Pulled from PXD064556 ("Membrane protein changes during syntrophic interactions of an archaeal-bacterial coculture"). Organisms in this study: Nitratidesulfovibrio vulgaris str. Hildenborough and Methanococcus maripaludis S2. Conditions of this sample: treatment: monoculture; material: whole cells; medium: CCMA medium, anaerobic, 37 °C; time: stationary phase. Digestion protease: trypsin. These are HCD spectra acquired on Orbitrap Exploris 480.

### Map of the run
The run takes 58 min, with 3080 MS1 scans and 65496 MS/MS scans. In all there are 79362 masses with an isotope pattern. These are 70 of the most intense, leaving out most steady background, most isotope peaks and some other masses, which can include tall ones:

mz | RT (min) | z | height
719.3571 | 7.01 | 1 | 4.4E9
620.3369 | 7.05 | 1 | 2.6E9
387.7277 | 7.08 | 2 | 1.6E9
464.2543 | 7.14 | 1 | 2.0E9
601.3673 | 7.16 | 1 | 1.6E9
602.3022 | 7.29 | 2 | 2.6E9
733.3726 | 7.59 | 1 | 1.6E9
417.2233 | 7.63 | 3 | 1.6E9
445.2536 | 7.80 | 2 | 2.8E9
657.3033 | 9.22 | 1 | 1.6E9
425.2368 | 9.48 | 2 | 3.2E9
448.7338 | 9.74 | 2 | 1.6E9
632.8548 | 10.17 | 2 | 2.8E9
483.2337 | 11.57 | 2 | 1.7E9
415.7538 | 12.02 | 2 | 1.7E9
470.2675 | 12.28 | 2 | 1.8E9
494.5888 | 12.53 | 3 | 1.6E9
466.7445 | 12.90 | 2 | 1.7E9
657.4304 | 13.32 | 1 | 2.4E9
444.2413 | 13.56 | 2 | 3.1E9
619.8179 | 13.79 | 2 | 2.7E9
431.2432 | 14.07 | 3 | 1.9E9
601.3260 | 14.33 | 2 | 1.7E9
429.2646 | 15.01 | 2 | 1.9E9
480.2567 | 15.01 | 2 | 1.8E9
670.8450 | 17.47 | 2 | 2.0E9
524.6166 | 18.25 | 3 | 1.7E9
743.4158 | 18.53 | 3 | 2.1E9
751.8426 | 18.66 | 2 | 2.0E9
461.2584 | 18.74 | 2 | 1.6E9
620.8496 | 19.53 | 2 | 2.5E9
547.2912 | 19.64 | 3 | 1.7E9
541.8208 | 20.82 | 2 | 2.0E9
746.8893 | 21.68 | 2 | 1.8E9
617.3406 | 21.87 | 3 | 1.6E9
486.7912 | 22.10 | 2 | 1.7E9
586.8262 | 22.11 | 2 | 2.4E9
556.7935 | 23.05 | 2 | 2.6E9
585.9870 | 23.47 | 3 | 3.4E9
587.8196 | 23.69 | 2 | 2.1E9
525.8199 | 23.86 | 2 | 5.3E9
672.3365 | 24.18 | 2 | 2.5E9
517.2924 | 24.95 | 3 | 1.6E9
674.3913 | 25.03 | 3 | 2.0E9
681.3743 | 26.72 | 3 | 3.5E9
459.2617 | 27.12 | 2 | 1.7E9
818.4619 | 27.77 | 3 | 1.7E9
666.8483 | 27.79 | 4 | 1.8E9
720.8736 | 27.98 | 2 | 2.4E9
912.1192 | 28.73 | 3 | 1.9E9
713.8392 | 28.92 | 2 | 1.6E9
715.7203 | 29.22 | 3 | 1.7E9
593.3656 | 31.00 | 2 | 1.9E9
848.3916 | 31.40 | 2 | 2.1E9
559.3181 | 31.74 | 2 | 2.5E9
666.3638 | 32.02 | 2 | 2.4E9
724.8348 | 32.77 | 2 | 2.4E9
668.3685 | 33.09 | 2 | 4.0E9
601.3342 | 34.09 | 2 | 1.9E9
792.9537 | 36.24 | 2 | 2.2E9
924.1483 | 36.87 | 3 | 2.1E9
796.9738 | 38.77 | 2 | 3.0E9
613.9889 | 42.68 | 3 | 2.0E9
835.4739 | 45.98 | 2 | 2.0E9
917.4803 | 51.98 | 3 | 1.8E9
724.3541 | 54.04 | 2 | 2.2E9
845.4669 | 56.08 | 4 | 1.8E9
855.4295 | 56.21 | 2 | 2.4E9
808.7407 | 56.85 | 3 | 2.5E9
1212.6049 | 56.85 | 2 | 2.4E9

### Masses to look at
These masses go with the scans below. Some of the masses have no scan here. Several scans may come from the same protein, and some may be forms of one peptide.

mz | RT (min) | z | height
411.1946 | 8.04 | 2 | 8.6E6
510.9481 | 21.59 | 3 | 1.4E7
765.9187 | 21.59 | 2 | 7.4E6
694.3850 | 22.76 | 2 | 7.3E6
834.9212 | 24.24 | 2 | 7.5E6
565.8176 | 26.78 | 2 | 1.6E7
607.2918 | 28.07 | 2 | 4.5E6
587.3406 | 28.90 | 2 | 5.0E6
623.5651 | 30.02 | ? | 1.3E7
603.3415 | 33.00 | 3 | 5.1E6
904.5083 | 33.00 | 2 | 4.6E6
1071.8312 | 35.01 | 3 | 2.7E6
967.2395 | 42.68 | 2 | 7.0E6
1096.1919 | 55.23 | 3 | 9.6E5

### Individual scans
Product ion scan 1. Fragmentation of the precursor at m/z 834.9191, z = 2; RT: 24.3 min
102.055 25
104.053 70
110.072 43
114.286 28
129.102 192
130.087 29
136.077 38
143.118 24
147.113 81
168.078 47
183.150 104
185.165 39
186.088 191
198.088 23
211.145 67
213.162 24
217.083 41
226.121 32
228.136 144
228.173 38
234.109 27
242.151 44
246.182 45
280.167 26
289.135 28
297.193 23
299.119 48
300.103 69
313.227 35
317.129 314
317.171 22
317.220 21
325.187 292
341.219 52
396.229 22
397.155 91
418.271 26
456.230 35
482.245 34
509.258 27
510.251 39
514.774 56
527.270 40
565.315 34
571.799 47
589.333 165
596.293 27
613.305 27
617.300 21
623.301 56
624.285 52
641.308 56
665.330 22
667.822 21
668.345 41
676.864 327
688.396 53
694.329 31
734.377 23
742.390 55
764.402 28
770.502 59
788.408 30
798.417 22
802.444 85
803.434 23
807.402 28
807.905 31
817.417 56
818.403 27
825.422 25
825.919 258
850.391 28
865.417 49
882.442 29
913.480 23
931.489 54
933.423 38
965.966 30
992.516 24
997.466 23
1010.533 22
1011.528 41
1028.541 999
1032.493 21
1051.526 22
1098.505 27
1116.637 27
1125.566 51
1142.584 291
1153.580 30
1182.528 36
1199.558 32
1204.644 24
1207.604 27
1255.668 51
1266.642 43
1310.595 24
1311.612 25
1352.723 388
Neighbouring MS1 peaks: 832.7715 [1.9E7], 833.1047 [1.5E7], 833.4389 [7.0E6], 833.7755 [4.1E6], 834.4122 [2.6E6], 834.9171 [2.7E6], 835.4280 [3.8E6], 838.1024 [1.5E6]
Ion assignments: 147.11 -> y1 | 246.18 -> y2 | 317.22 -> y3 | 418.27 -> y4 | 589.33 -> y6 | 688.40 -> y7 | 802.44 -> y8 | 931.49 -> y9 | 1028.54 -> y10 | 514.77 -> y10 2+ | 1142.58 -> y11 | 571.80 -> y11 2+ | 1255.67 -> y12 | 1352.72 -> y13 | 676.86 -> y13 2+ | 742.39 -> y14 2+ | 186.09 -> b2 | 317.13 -> b3 | 527.27 -> b5 | 641.31 -> b6 | 129.10 -> y1-H2O | 130.09 -> y1-NH3 | 228.17 -> y2-H2O | 913.48 -> y9-H2O | 1010.53 -> y10-H2O | 1125.57 -> y11-NH3 | 668.35 -> y13-NH3 2+ | 168.08 -> b2-H2O | 299.12 -> b3-H2O | 300.10 -> b3-NH3 | 397.16 -> b4-NH3 | 509.26 -> b5-H2O | 623.30 -> b6-H2O | 624.29 -> b6-NH3 | 289.14 -> a3 | 825.92 -> precursor-H2O 2+ | 183.15 -> int(PL-CO) | 211.15 -> int(PL) | 228.14 -> int(LN) | 325.19 -> int(PLN) | 456.23 -> int(MPLN) | 665.33 -> int(PLNPEN) | 102.06 -> E immonium | 104.05 -> M immonium
Sequence: QGMPLNPENVGNTAVK
Estimated confidence: 90%
Not ruled out: none found

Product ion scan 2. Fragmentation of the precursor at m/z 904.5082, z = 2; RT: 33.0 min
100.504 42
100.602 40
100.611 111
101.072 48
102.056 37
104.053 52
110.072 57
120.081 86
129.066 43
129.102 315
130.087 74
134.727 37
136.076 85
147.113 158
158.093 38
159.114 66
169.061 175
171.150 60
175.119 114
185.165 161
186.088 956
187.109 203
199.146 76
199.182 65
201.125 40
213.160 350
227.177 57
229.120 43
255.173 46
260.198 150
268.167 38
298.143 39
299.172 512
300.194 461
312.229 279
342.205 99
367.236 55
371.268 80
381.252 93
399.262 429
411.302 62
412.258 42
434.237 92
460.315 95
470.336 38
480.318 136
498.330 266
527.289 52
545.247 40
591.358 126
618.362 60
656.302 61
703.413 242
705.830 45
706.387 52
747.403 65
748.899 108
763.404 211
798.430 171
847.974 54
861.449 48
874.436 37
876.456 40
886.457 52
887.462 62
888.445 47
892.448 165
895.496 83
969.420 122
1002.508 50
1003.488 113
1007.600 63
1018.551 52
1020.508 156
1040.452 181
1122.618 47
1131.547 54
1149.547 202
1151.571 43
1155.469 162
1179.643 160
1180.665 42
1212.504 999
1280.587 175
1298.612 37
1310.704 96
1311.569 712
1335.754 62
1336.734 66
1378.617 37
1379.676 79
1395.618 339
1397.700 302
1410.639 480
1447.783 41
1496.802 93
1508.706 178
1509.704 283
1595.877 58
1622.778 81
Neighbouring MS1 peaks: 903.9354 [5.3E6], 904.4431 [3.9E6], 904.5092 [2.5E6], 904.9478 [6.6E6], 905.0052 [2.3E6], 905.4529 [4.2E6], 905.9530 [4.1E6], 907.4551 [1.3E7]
Ion assignments: 147.11 -> y1 | 260.20 -> y2 | 1007.60 -> y8 | 1122.62 -> y9 | 1179.64 -> y10 | 1397.70 -> y12 | 1496.80 -> y13 | 748.90 -> y13 2+ | 1595.88 -> y14 | 798.43 -> y14 2+ | 847.97 -> y15 2+ | 213.16 -> b2 | 312.23 -> b3 | 411.30 -> b4 | 498.33 -> b5 | 1447.78 -> b13 | 129.10 -> y1-H2O | 130.09 -> y1-NH3 | 1379.68 -> y12-H2O | 480.32 -> b5-H2O | 185.17 -> a2 | 470.34 -> a5 | 895.50 -> precursor-H2O 2+ | 102.06 -> E immonium | 104.05 -> M immonium | 136.08 -> Y immonium
Sequence: IVVVSMGDVVRYETLK
Estimated confidence: 99%
Not ruled out: none found
Apparently also in the isolation window: GQILDMEQEGDMSIIK [z=2] - 186.09 -> b2 | 299.17 -> b3 | 412.26 -> b4 | 460.32 -> y4 | 591.36 -> y5 | 706.39 -> y6 | 763.40 -> y7 | 892.45 -> y8 | 1020.51 -> y9 | 1149.55 -> y10 | 1280.59 -> y11 | 1395.62 -> y12 | 1508.71 -> y13

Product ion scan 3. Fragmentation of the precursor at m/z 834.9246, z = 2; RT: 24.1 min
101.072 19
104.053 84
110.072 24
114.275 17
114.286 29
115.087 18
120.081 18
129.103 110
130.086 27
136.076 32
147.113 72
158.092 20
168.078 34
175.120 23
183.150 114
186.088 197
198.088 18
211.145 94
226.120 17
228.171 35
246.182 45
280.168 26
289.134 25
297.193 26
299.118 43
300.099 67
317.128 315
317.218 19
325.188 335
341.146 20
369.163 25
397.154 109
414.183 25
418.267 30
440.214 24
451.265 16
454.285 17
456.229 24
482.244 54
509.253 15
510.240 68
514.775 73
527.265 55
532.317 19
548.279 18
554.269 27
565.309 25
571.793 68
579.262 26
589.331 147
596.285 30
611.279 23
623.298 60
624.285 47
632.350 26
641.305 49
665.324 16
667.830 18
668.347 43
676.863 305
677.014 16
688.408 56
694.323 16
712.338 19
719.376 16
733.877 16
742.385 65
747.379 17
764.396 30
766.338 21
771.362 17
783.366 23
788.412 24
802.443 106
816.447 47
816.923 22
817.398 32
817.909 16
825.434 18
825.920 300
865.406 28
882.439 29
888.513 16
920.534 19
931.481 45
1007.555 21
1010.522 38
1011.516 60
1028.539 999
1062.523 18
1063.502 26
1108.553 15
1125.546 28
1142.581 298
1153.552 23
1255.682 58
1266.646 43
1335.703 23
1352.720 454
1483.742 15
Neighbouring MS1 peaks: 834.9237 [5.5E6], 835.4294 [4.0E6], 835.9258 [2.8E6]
Same precursor as scan 1 and at about the same time. Recurring here: that scan's y9, y10, y10 2+, y11, y11 2+, y13, y13 2+ and y14 2+.
Ion assignments: 147.11 -> y1 | 246.18 -> y2 | 317.22 -> y3 | 418.27 -> y4 | 589.33 -> y6 | 802.44 -> y8 | 931.48 -> y9 | 1028.54 -> y10 | 514.78 -> y10 2+ | 1142.58 -> y11 | 571.79 -> y11 2+ | 1352.72 -> y13 | 676.86 -> y13 2+ | 742.39 -> y14 2+ | 186.09 -> b2 | 317.13 -> b3 | 414.18 -> b4 | 527.27 -> b5 | 641.31 -> b6 | 129.10 -> y1-H2O | 130.09 -> y1-NH3 | 228.17 -> y2-H2O | 1010.52 -> y10-H2O | 1011.52 -> y10-NH3 | 1125.55 -> y11-NH3 | 1335.70 -> y13-NH3 | 668.35 -> y13-NH3 2+ | 733.88 -> y14-NH3 2+ | 168.08 -> b2-H2O | 299.12 -> b3-H2O | 300.10 -> b3-NH3 | 397.15 -> b4-NH3 | 509.25 -> b5-H2O | 510.24 -> b5-NH3 | 623.30 -> b6-H2O | 624.29 -> b6-NH3 | 101.07 -> a1 | 158.09 -> a2 | 289.13 -> a3 | 825.92 -> precursor-H2O 2+ | 183.15 -> int(PL-CO) | 211.15 -> int(PL) | 325.19 -> int(PLN) | 341.15 -> int(NPE) | 440.21 -> int(PENV) | 456.23 -> int(MPLN) | 611.28 -> int(PENVGN) | 665.32 -> int(PLNPEN) | 104.05 -> M immonium
Sequence: QGMPLNPENVGNTAVK
Estimated confidence: 99%
Not ruled out: none found

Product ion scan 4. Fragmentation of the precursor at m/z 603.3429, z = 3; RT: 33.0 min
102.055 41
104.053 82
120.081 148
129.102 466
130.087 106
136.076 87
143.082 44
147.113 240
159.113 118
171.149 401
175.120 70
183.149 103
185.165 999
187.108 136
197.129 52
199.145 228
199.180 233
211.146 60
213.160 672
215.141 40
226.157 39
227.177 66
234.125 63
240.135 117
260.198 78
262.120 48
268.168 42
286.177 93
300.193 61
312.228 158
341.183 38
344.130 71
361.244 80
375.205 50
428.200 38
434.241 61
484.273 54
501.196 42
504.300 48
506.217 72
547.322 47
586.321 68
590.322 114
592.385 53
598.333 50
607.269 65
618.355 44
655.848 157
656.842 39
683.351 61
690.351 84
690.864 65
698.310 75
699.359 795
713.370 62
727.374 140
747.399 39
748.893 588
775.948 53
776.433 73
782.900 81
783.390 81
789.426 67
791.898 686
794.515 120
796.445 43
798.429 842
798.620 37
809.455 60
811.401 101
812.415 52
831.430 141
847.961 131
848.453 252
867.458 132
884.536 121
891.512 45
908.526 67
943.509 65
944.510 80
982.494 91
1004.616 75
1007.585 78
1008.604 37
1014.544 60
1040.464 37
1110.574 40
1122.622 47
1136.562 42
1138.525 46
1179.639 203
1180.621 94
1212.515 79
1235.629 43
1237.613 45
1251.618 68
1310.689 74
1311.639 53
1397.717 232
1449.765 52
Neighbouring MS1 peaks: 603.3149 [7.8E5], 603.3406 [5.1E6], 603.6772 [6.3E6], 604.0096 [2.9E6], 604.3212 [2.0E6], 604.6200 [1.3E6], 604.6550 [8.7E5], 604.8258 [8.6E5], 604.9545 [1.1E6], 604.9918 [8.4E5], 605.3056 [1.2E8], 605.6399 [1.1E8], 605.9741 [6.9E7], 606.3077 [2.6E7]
The same neutral mass as scan 2, at another charge and at about the same time. The peaks in common include scan 2's y2, y8, y9, y10, y12, y13 2+, y14 2+ and y15 2+.
Ion assignments: 147.11 -> y1 | 260.20 -> y2 | 361.24 -> y3 | 809.46 -> y6 | 908.53 -> y7 | 1007.59 -> y8 | 504.30 -> y8 2+ | 1122.62 -> y9 | 1179.64 -> y10 | 590.32 -> y10 2+ | 1310.69 -> y11 | 655.85 -> y11 2+ | 1397.72 -> y12 | 699.36 -> y12 2+ | 748.89 -> y13 2+ | 798.43 -> y14 2+ | 847.96 -> y15 2+ | 213.16 -> b2 | 312.23 -> b3 | 129.10 -> y1-H2O | 130.09 -> y1-NH3 | 690.35 -> y12-H2O 2+ | 789.43 -> y14-H2O 2+ | 185.17 -> a2 | 159.11 -> int(VS-CO) | 171.15 -> int(VV-CO) | 187.11 -> int(VS) | 197.13 -> int(TL-H2O) | 199.15 -> int(VV) | 215.14 -> int(TL) | 268.17 -> int(VVS-H2O) | 286.18 -> int(VVS) | 102.06 -> E immonium | 104.05 -> M immonium | 136.08 -> Y immonium
Sequence: IVVVSMGDVVRYETLK
Estimated confidence: 99%
Not ruled out: none found

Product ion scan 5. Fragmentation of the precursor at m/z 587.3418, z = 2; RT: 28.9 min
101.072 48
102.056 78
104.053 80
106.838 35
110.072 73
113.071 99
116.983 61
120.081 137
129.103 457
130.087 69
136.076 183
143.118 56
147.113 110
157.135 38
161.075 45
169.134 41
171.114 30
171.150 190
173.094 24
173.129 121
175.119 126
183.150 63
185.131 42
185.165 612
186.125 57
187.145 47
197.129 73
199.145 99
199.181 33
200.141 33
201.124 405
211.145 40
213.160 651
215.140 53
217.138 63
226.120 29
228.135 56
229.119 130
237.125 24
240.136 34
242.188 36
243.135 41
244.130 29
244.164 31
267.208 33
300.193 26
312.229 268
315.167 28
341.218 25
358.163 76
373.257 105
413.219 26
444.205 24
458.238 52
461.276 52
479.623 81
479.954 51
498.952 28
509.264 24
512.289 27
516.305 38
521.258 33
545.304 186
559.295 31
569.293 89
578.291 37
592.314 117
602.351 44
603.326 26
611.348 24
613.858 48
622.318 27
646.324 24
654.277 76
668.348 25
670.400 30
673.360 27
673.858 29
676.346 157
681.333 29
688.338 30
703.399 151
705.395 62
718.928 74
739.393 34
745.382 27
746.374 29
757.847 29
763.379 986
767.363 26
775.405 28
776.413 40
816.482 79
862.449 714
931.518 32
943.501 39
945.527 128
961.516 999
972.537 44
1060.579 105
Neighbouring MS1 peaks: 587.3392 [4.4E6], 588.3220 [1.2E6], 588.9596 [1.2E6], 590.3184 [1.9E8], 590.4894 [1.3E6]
Against scan 2, the neutral mass is about 634.33 Da lighter. Recurring here: scan 2's b2 and b3. Shifted by that mass: that scan's y8 to 373.26 (y3 here), y10 to 545.30 (y5 here), y12 to 763.38 (y7 here), y13 to 862.45 (y8 here).
Ion assignments: 175.12 -> y1 | 373.26 -> y3 | 545.30 -> y5 | 676.35 -> y6 | 763.38 -> y7 | 862.45 -> y8 | 961.52 -> y9 | 1060.58 -> y10 | 213.16 -> b2 | 312.23 -> b3 | 943.50 -> y9-H2O | 185.17 -> a2 | 171.15 -> int(VV-CO) | 199.15 -> int(VV) | 104.05 -> M immonium
Sequence: IVVVSMGDVVR
Estimated confidence: 99%
Not ruled out: none found

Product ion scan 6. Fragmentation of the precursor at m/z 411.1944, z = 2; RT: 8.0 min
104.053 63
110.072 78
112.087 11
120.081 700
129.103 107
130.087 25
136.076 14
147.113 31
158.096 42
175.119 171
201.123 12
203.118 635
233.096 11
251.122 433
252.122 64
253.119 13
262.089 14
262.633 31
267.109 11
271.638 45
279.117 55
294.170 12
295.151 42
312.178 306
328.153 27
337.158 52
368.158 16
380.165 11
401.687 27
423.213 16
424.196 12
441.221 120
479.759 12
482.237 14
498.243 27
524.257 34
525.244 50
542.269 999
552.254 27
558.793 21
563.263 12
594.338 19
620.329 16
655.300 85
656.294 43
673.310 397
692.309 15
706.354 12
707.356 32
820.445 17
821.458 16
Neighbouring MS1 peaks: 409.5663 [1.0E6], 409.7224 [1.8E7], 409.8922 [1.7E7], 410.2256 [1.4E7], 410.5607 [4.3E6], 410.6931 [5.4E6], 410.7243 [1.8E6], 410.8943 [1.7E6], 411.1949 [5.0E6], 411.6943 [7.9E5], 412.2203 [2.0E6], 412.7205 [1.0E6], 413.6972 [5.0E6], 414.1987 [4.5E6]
Ion assignments: no assignments
Sequence: unidentified

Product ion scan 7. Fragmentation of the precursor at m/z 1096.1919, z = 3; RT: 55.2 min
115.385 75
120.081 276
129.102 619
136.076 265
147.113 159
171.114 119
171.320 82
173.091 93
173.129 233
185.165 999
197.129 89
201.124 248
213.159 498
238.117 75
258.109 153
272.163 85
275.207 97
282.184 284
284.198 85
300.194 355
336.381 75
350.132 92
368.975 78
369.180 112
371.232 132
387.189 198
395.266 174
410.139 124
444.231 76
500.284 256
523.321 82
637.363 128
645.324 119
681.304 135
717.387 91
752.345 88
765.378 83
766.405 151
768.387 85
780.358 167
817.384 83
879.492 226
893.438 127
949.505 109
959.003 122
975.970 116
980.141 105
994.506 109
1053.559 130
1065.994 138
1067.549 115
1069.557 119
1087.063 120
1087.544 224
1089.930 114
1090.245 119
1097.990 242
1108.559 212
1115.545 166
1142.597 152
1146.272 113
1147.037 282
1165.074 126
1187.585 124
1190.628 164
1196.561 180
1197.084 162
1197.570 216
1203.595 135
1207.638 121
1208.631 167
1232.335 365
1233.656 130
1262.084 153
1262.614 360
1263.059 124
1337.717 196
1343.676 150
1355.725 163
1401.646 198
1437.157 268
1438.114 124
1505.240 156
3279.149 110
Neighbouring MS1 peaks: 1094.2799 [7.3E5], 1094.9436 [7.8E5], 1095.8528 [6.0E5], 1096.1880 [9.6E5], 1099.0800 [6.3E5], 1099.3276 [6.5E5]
Ion assignments: 147.11 -> y1 | 275.21 -> y2 | 523.32 -> y4 | 637.36 -> y5 | 766.41 -> y6 | 879.49 -> y7 | 994.51 -> y8 | 1108.56 -> y9 | 1207.64 -> y10 | 1147.04 -> y19 2+ | 1196.56 -> y20 2+ | 1262.08 -> y21 2+ | 213.16 -> b2 | 300.19 -> b3 | 893.44 -> b8 | 129.10 -> y1-H2O | 1190.63 -> y10-NH3 | 282.18 -> b3-H2O | 395.27 -> b4-H2O | 185.17 -> a2 | 350.13 -> int(ADY) | 387.19 -> int(SLAD) | 410.14 -> int(DYM) | 120.08 -> F immonium | 136.08 -> Y immonium | 1208.63 -> y10 iso1
Sequence: VISLADYMVVNEGNYM(+15.99)DFVNDLENTFKK as its M+2 isotope
Estimated confidence: 98%
Not ruled out: none found

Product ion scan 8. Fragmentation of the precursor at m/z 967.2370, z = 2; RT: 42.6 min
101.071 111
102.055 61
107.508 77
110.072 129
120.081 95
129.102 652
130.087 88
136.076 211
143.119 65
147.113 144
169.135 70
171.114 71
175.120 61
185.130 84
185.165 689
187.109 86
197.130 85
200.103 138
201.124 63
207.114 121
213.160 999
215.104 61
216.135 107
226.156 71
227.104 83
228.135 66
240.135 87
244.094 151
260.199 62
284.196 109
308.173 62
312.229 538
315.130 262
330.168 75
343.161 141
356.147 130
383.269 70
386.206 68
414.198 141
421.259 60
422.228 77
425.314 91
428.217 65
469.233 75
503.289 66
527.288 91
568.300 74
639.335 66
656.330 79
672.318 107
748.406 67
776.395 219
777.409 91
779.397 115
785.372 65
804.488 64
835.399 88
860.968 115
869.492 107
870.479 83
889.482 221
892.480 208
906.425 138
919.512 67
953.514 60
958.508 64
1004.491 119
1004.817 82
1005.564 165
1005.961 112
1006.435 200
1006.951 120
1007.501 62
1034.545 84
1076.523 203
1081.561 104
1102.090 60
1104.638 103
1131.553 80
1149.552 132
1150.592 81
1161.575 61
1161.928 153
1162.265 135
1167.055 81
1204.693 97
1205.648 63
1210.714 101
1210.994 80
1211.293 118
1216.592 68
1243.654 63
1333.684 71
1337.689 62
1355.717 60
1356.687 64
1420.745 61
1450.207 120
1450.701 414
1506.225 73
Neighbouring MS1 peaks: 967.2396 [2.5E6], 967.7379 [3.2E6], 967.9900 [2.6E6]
Ion assignments: no assignments
Sequence: no reliable match

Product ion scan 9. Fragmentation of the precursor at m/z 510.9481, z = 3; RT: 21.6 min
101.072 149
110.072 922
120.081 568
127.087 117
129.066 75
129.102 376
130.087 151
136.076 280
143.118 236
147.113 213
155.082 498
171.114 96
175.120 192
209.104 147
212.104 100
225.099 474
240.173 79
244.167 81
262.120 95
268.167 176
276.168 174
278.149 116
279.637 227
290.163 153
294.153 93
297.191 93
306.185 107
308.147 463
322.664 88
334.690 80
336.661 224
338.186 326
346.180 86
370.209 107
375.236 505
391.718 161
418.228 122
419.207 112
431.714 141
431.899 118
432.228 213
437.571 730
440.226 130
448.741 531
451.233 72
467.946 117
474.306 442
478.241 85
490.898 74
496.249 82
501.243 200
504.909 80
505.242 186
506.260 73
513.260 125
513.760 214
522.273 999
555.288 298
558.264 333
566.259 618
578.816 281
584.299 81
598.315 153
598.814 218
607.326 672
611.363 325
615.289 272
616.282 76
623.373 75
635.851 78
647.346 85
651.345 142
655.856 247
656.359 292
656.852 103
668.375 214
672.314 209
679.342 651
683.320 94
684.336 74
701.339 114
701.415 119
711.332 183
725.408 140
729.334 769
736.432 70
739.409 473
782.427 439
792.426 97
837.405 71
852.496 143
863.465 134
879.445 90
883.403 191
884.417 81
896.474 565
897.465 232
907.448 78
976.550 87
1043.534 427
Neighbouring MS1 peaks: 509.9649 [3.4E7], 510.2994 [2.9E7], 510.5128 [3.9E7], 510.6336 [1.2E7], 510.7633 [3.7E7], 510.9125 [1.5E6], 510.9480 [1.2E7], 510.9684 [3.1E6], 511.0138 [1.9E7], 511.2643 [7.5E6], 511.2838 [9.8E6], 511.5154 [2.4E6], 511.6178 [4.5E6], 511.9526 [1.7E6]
Ion assignments: 147.11 -> y1 | 244.17 -> y2 | 418.23 -> y4 | 555.29 -> y5 | 278.15 -> y5 2+ | 668.38 -> y6 | 334.69 -> y6 2+ | 739.41 -> y7 | 370.21 -> y7 2+ | 852.50 -> y8 | 209.10 -> b2 | 451.23 -> b4 | 566.26 -> b5 | 679.34 -> b6 | 792.43 -> b7 | 863.47 -> b8 | 976.55 -> b9 | 129.10 -> y1-H2O | 130.09 -> y1-NH3 | 651.35 -> y6-NH3 | 338.19 -> int(IHS) | 110.07 -> H immonium
Sequence: HAELDIIAIHSSPK
Estimated confidence: 99%
Not ruled out: none found

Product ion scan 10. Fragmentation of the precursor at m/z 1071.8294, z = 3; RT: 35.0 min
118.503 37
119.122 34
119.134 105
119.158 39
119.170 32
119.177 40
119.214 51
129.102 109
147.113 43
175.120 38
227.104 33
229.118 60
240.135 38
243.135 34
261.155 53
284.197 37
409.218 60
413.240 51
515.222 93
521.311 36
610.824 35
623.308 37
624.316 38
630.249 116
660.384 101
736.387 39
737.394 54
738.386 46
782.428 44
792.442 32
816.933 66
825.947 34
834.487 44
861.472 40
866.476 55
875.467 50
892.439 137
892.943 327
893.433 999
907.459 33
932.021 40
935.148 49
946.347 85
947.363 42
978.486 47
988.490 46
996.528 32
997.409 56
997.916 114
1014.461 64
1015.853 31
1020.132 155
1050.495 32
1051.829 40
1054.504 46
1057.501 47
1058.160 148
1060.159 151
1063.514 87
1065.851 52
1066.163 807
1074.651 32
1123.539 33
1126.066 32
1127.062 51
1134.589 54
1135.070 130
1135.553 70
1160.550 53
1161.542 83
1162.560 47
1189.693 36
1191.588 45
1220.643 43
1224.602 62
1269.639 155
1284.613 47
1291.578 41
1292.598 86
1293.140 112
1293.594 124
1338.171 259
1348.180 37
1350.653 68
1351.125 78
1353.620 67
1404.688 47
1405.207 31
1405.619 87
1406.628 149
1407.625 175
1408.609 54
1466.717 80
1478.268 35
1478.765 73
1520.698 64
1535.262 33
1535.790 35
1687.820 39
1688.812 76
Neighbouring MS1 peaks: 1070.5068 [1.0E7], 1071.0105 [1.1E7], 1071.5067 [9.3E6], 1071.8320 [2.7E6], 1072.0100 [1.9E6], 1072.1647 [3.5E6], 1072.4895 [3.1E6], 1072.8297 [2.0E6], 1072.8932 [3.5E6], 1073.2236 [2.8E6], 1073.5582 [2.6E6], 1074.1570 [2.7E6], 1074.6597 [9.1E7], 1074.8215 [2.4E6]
Ion assignments: 175.12 -> y1 | 1220.64 -> y10 | 610.82 -> y10 2+ | 1292.60 -> y21 2+ | 1407.63 -> y23 2+ | 515.22 -> b4 | 630.25 -> b5 | 946.35 -> b8 | 997.41 -> b16 2+ | 737.39 -> y12-H2O 2+ | 1126.07 -> y18-NH3 2+ | 1066.16 -> precursor-NH3 3+ | 997.92 -> b16 2+ iso1
Sequence: NREDDSNDWNTFVERDERELNFSIGR
Estimated confidence: 30%
Not ruled out: none found
Apparently also in the isolation window: GILEKHGVELLGSTESVIETSEDRDLFNK [z=3] - 147.11 -> y1 | 261.16 -> y2 | 284.20 -> b3 | 413.24 -> b4 | 521.31 -> y4 | 792.44 -> y6 | 834.49 -> b8 | 907.46 -> y7 | 1123.54 -> y9 | 1189.69 -> b11 | 1466.72 -> y12

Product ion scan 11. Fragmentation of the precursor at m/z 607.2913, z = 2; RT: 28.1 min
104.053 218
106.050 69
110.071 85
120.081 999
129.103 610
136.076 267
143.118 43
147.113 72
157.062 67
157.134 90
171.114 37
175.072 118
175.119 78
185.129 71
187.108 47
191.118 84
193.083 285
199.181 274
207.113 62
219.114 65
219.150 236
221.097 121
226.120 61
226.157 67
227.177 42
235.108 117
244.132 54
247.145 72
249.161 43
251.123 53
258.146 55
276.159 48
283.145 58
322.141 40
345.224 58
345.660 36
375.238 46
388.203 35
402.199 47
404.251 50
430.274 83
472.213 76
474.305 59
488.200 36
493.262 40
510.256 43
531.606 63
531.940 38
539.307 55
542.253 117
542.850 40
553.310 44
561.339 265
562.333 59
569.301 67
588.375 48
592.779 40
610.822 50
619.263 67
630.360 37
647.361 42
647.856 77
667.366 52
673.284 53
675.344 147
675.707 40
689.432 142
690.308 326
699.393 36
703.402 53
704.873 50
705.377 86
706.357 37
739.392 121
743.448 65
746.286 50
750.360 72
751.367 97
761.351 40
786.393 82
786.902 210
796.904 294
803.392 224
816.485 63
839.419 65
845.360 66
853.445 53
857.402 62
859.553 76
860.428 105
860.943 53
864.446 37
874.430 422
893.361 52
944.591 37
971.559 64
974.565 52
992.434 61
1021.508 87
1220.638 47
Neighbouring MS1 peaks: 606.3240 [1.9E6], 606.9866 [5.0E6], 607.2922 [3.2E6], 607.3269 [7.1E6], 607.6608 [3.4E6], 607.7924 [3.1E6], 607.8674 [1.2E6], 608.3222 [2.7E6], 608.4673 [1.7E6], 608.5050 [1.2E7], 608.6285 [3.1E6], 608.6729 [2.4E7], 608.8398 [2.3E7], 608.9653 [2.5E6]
Ion assignments: no assignments
Sequence: unknown
Several fragments fit a peptide of similar m/z: LIDKEDMDGLKSVLSR [z=3] - 175.12 -> y1 | 227.18 -> b2 | 375.24 -> y3 | 474.31 -> y4 | 561.34 -> y5 | 689.43 -> y6 | 974.57 -> y9 | 1220.64 -> y11

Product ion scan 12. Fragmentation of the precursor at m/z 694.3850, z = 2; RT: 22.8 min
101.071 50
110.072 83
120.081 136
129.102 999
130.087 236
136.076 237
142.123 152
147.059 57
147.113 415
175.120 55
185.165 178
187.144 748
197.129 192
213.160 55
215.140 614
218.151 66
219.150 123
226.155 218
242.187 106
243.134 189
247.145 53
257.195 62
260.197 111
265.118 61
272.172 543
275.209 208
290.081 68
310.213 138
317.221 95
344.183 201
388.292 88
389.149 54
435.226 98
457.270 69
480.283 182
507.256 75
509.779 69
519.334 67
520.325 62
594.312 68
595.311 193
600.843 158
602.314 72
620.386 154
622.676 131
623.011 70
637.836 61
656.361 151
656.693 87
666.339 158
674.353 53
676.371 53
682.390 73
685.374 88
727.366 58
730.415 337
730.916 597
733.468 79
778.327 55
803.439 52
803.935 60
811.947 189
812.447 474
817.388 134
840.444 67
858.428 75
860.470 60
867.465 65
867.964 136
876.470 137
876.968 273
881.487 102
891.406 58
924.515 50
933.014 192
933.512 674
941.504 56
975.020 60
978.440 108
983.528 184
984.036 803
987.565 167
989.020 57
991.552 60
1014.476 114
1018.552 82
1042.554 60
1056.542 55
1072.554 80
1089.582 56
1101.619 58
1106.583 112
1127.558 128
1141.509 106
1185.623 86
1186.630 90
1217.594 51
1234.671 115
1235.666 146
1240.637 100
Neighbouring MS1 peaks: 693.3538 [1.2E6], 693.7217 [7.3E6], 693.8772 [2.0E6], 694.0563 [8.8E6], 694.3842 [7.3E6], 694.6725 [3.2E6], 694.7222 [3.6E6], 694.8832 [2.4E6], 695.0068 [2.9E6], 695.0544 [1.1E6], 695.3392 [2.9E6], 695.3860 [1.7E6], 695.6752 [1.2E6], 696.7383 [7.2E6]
Ion assignments: no assignments
Sequence: none found
Several fragments fit a peptide of similar m/z: ITLEYPKKDEEITMLKK [z=3] - 147.11 -> y1 | 215.14 -> b2 | 275.21 -> y2 | 388.29 -> y3 | 519.33 -> y4 | 733.47 -> y6 | 991.55 -> y8 | 1106.58 -> y9 | 1234.67 -> y10

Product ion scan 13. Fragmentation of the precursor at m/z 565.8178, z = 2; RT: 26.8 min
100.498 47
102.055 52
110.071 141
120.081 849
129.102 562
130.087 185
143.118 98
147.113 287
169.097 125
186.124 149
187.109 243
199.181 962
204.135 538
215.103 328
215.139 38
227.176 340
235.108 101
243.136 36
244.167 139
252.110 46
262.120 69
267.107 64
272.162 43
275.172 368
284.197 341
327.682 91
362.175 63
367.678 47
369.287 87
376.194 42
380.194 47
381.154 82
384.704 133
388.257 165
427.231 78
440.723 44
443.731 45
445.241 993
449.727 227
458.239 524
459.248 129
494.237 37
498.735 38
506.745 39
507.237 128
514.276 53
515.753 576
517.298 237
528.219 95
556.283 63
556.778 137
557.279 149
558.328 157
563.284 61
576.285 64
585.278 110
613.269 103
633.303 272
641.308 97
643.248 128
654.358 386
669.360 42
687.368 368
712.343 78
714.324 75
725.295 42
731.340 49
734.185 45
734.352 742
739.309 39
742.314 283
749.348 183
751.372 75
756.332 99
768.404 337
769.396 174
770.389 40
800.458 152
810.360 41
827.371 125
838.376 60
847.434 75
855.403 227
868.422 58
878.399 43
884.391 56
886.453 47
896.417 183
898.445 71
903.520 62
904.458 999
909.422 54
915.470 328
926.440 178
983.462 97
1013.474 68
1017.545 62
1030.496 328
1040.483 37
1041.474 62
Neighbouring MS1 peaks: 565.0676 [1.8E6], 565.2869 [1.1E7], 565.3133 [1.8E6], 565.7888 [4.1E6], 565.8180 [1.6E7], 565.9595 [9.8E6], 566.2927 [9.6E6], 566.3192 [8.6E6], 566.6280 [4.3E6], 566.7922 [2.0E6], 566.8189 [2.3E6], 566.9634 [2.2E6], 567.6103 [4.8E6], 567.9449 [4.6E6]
Ion assignments: 147.11 -> y1 | 204.14 -> y2 | 445.24 -> y5 | 576.29 -> y6 | 633.30 -> y7 | 734.35 -> y8 | 367.68 -> y8 2+ | 847.43 -> y9 | 904.46 -> y10 | 1017.55 -> y11 | 227.18 -> b2 | 284.20 -> b3 | 129.10 -> y1-H2O | 130.09 -> y1-NH3 | 186.12 -> y2-H2O | 187.11 -> y2-NH3 | 427.23 -> y5-H2O | 886.45 -> y10-H2O | 443.73 -> y10-H2O 2+ | 199.18 -> a2 | 272.16 -> int(GIT)
Sequence: LIGITGMPGSGK
Estimated confidence: 99%
Not ruled out: none found
Apparently also in the isolation window: KTFADEGFIEVNTPK [z=3] - 244.17 -> y2 | 558.33 -> y5 | 563.28 -> b5 | 687.37 -> y6 | 749.35 -> b7 | 800.46 -> y7 | 896.42 -> b8

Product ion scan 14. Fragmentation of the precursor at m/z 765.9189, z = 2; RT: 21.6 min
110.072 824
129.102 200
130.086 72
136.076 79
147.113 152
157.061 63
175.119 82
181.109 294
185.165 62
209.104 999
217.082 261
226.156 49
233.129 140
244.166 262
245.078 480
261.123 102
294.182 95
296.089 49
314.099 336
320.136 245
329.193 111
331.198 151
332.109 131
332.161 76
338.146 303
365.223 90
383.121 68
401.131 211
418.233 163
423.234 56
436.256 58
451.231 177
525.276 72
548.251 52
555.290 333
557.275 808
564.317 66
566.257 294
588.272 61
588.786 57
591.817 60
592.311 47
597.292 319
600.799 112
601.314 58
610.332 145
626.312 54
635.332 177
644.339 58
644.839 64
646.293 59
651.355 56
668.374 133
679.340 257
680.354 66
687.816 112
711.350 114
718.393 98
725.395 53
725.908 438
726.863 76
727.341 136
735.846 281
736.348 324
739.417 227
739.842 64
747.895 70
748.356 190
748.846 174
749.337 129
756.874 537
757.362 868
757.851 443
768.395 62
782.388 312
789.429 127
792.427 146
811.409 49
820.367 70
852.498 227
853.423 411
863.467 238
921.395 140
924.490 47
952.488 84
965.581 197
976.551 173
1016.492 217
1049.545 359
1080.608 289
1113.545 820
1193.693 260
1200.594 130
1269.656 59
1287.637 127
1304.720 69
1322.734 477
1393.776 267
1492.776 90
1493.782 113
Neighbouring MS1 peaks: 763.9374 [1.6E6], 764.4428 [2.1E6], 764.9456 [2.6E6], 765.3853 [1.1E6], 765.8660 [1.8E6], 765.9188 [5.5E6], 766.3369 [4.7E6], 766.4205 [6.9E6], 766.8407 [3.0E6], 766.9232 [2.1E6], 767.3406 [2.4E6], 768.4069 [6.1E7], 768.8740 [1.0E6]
Same neutral mass as scan 9, in a different charge state and at about the same time. The peaks in common include that scan's b9, y1, y2, y4, y5, y6, y7 and y8.
Ion assignments: 147.11 -> y1 | 244.17 -> y2 | 331.20 -> y3 | 418.23 -> y4 | 555.29 -> y5 | 668.37 -> y6 | 739.42 -> y7 | 852.50 -> y8 | 965.58 -> y9 | 1080.61 -> y10 | 1193.69 -> y11 | 1322.73 -> y12 | 1393.78 -> y13 | 209.10 -> b2 | 338.15 -> b3 | 451.23 -> b4 | 566.26 -> b5 | 679.34 -> b6 | 792.43 -> b7 | 863.47 -> b8 | 976.55 -> b9 | 644.34 -> b12 2+ | 129.10 -> y1-H2O | 130.09 -> y1-NH3 | 226.16 -> y2-H2O | 651.36 -> y6-NH3 | 1304.72 -> y12-H2O | 320.14 -> b3-H2O | 548.25 -> b5-H2O | 423.23 -> b8-H2O 2+ | 591.82 -> b11-H2O 2+ | 1269.66 -> b12-H2O | 635.33 -> b12-H2O 2+ | 181.11 -> a2 | 110.07 -> H immonium | 644.84 -> b12 2+ iso1
Sequence: HAELDIIAIHSSPK
Estimated confidence: 99%
Not ruled out: none found
Apparently also in the isolation window: DESSPYAAM(+15.99)QAAFK [z=2] - 245.08 -> b2 | 294.18 -> y2 | 332.11 -> b3 | 436.26 -> y4 | 564.32 -> y5 | 711.35 -> y6 | 782.39 -> y7 | 853.42 -> y8 | 1016.49 -> y9 | 1113.55 -> y10

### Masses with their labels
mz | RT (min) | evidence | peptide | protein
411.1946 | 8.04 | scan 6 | unknown | -
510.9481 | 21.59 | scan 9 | HAELDIIAIHSSPK | MMP1282
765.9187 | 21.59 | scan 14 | HAELDIIAIHSSPK | MMP1282
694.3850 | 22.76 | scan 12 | unknown | -
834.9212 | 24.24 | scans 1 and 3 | QGMPLNPENVGNTAVK | MMP1282
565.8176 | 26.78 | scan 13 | LIGITGMPGSGK | MMP1282 (or a close relative)
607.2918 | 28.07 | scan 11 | unknown | -
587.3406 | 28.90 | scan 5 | IVVVSMGDVVR | MMP1282
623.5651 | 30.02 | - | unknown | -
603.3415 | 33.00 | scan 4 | IVVVSMGDVVRYETLK | MMP1282
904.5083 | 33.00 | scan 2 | IVVVSMGDVVRYETLK | MMP1282
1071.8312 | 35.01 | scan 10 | NREDDSNDWNTFVERDERELNFSIGR (only a guess) | MMP1282, if the peptide is right
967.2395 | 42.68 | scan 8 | unknown | -
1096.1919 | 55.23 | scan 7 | VISLADYMVVNEGNYM(+15.99)DFVNDLENTFKK as its M+2 isotope | MMP1282

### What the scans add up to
- Scans 1, 2, 3, 4, 5, 7, 9, 13 and 14: 6 peptides of UPF0200 protein MMP1282 (MMP1282, Q6LXR7). These scans cover residues 3-14, 26-57, 102-115 and 151-178 of its 183 residues. 1 of the peptides could also come from a close relative. Scan 10 may belong here too.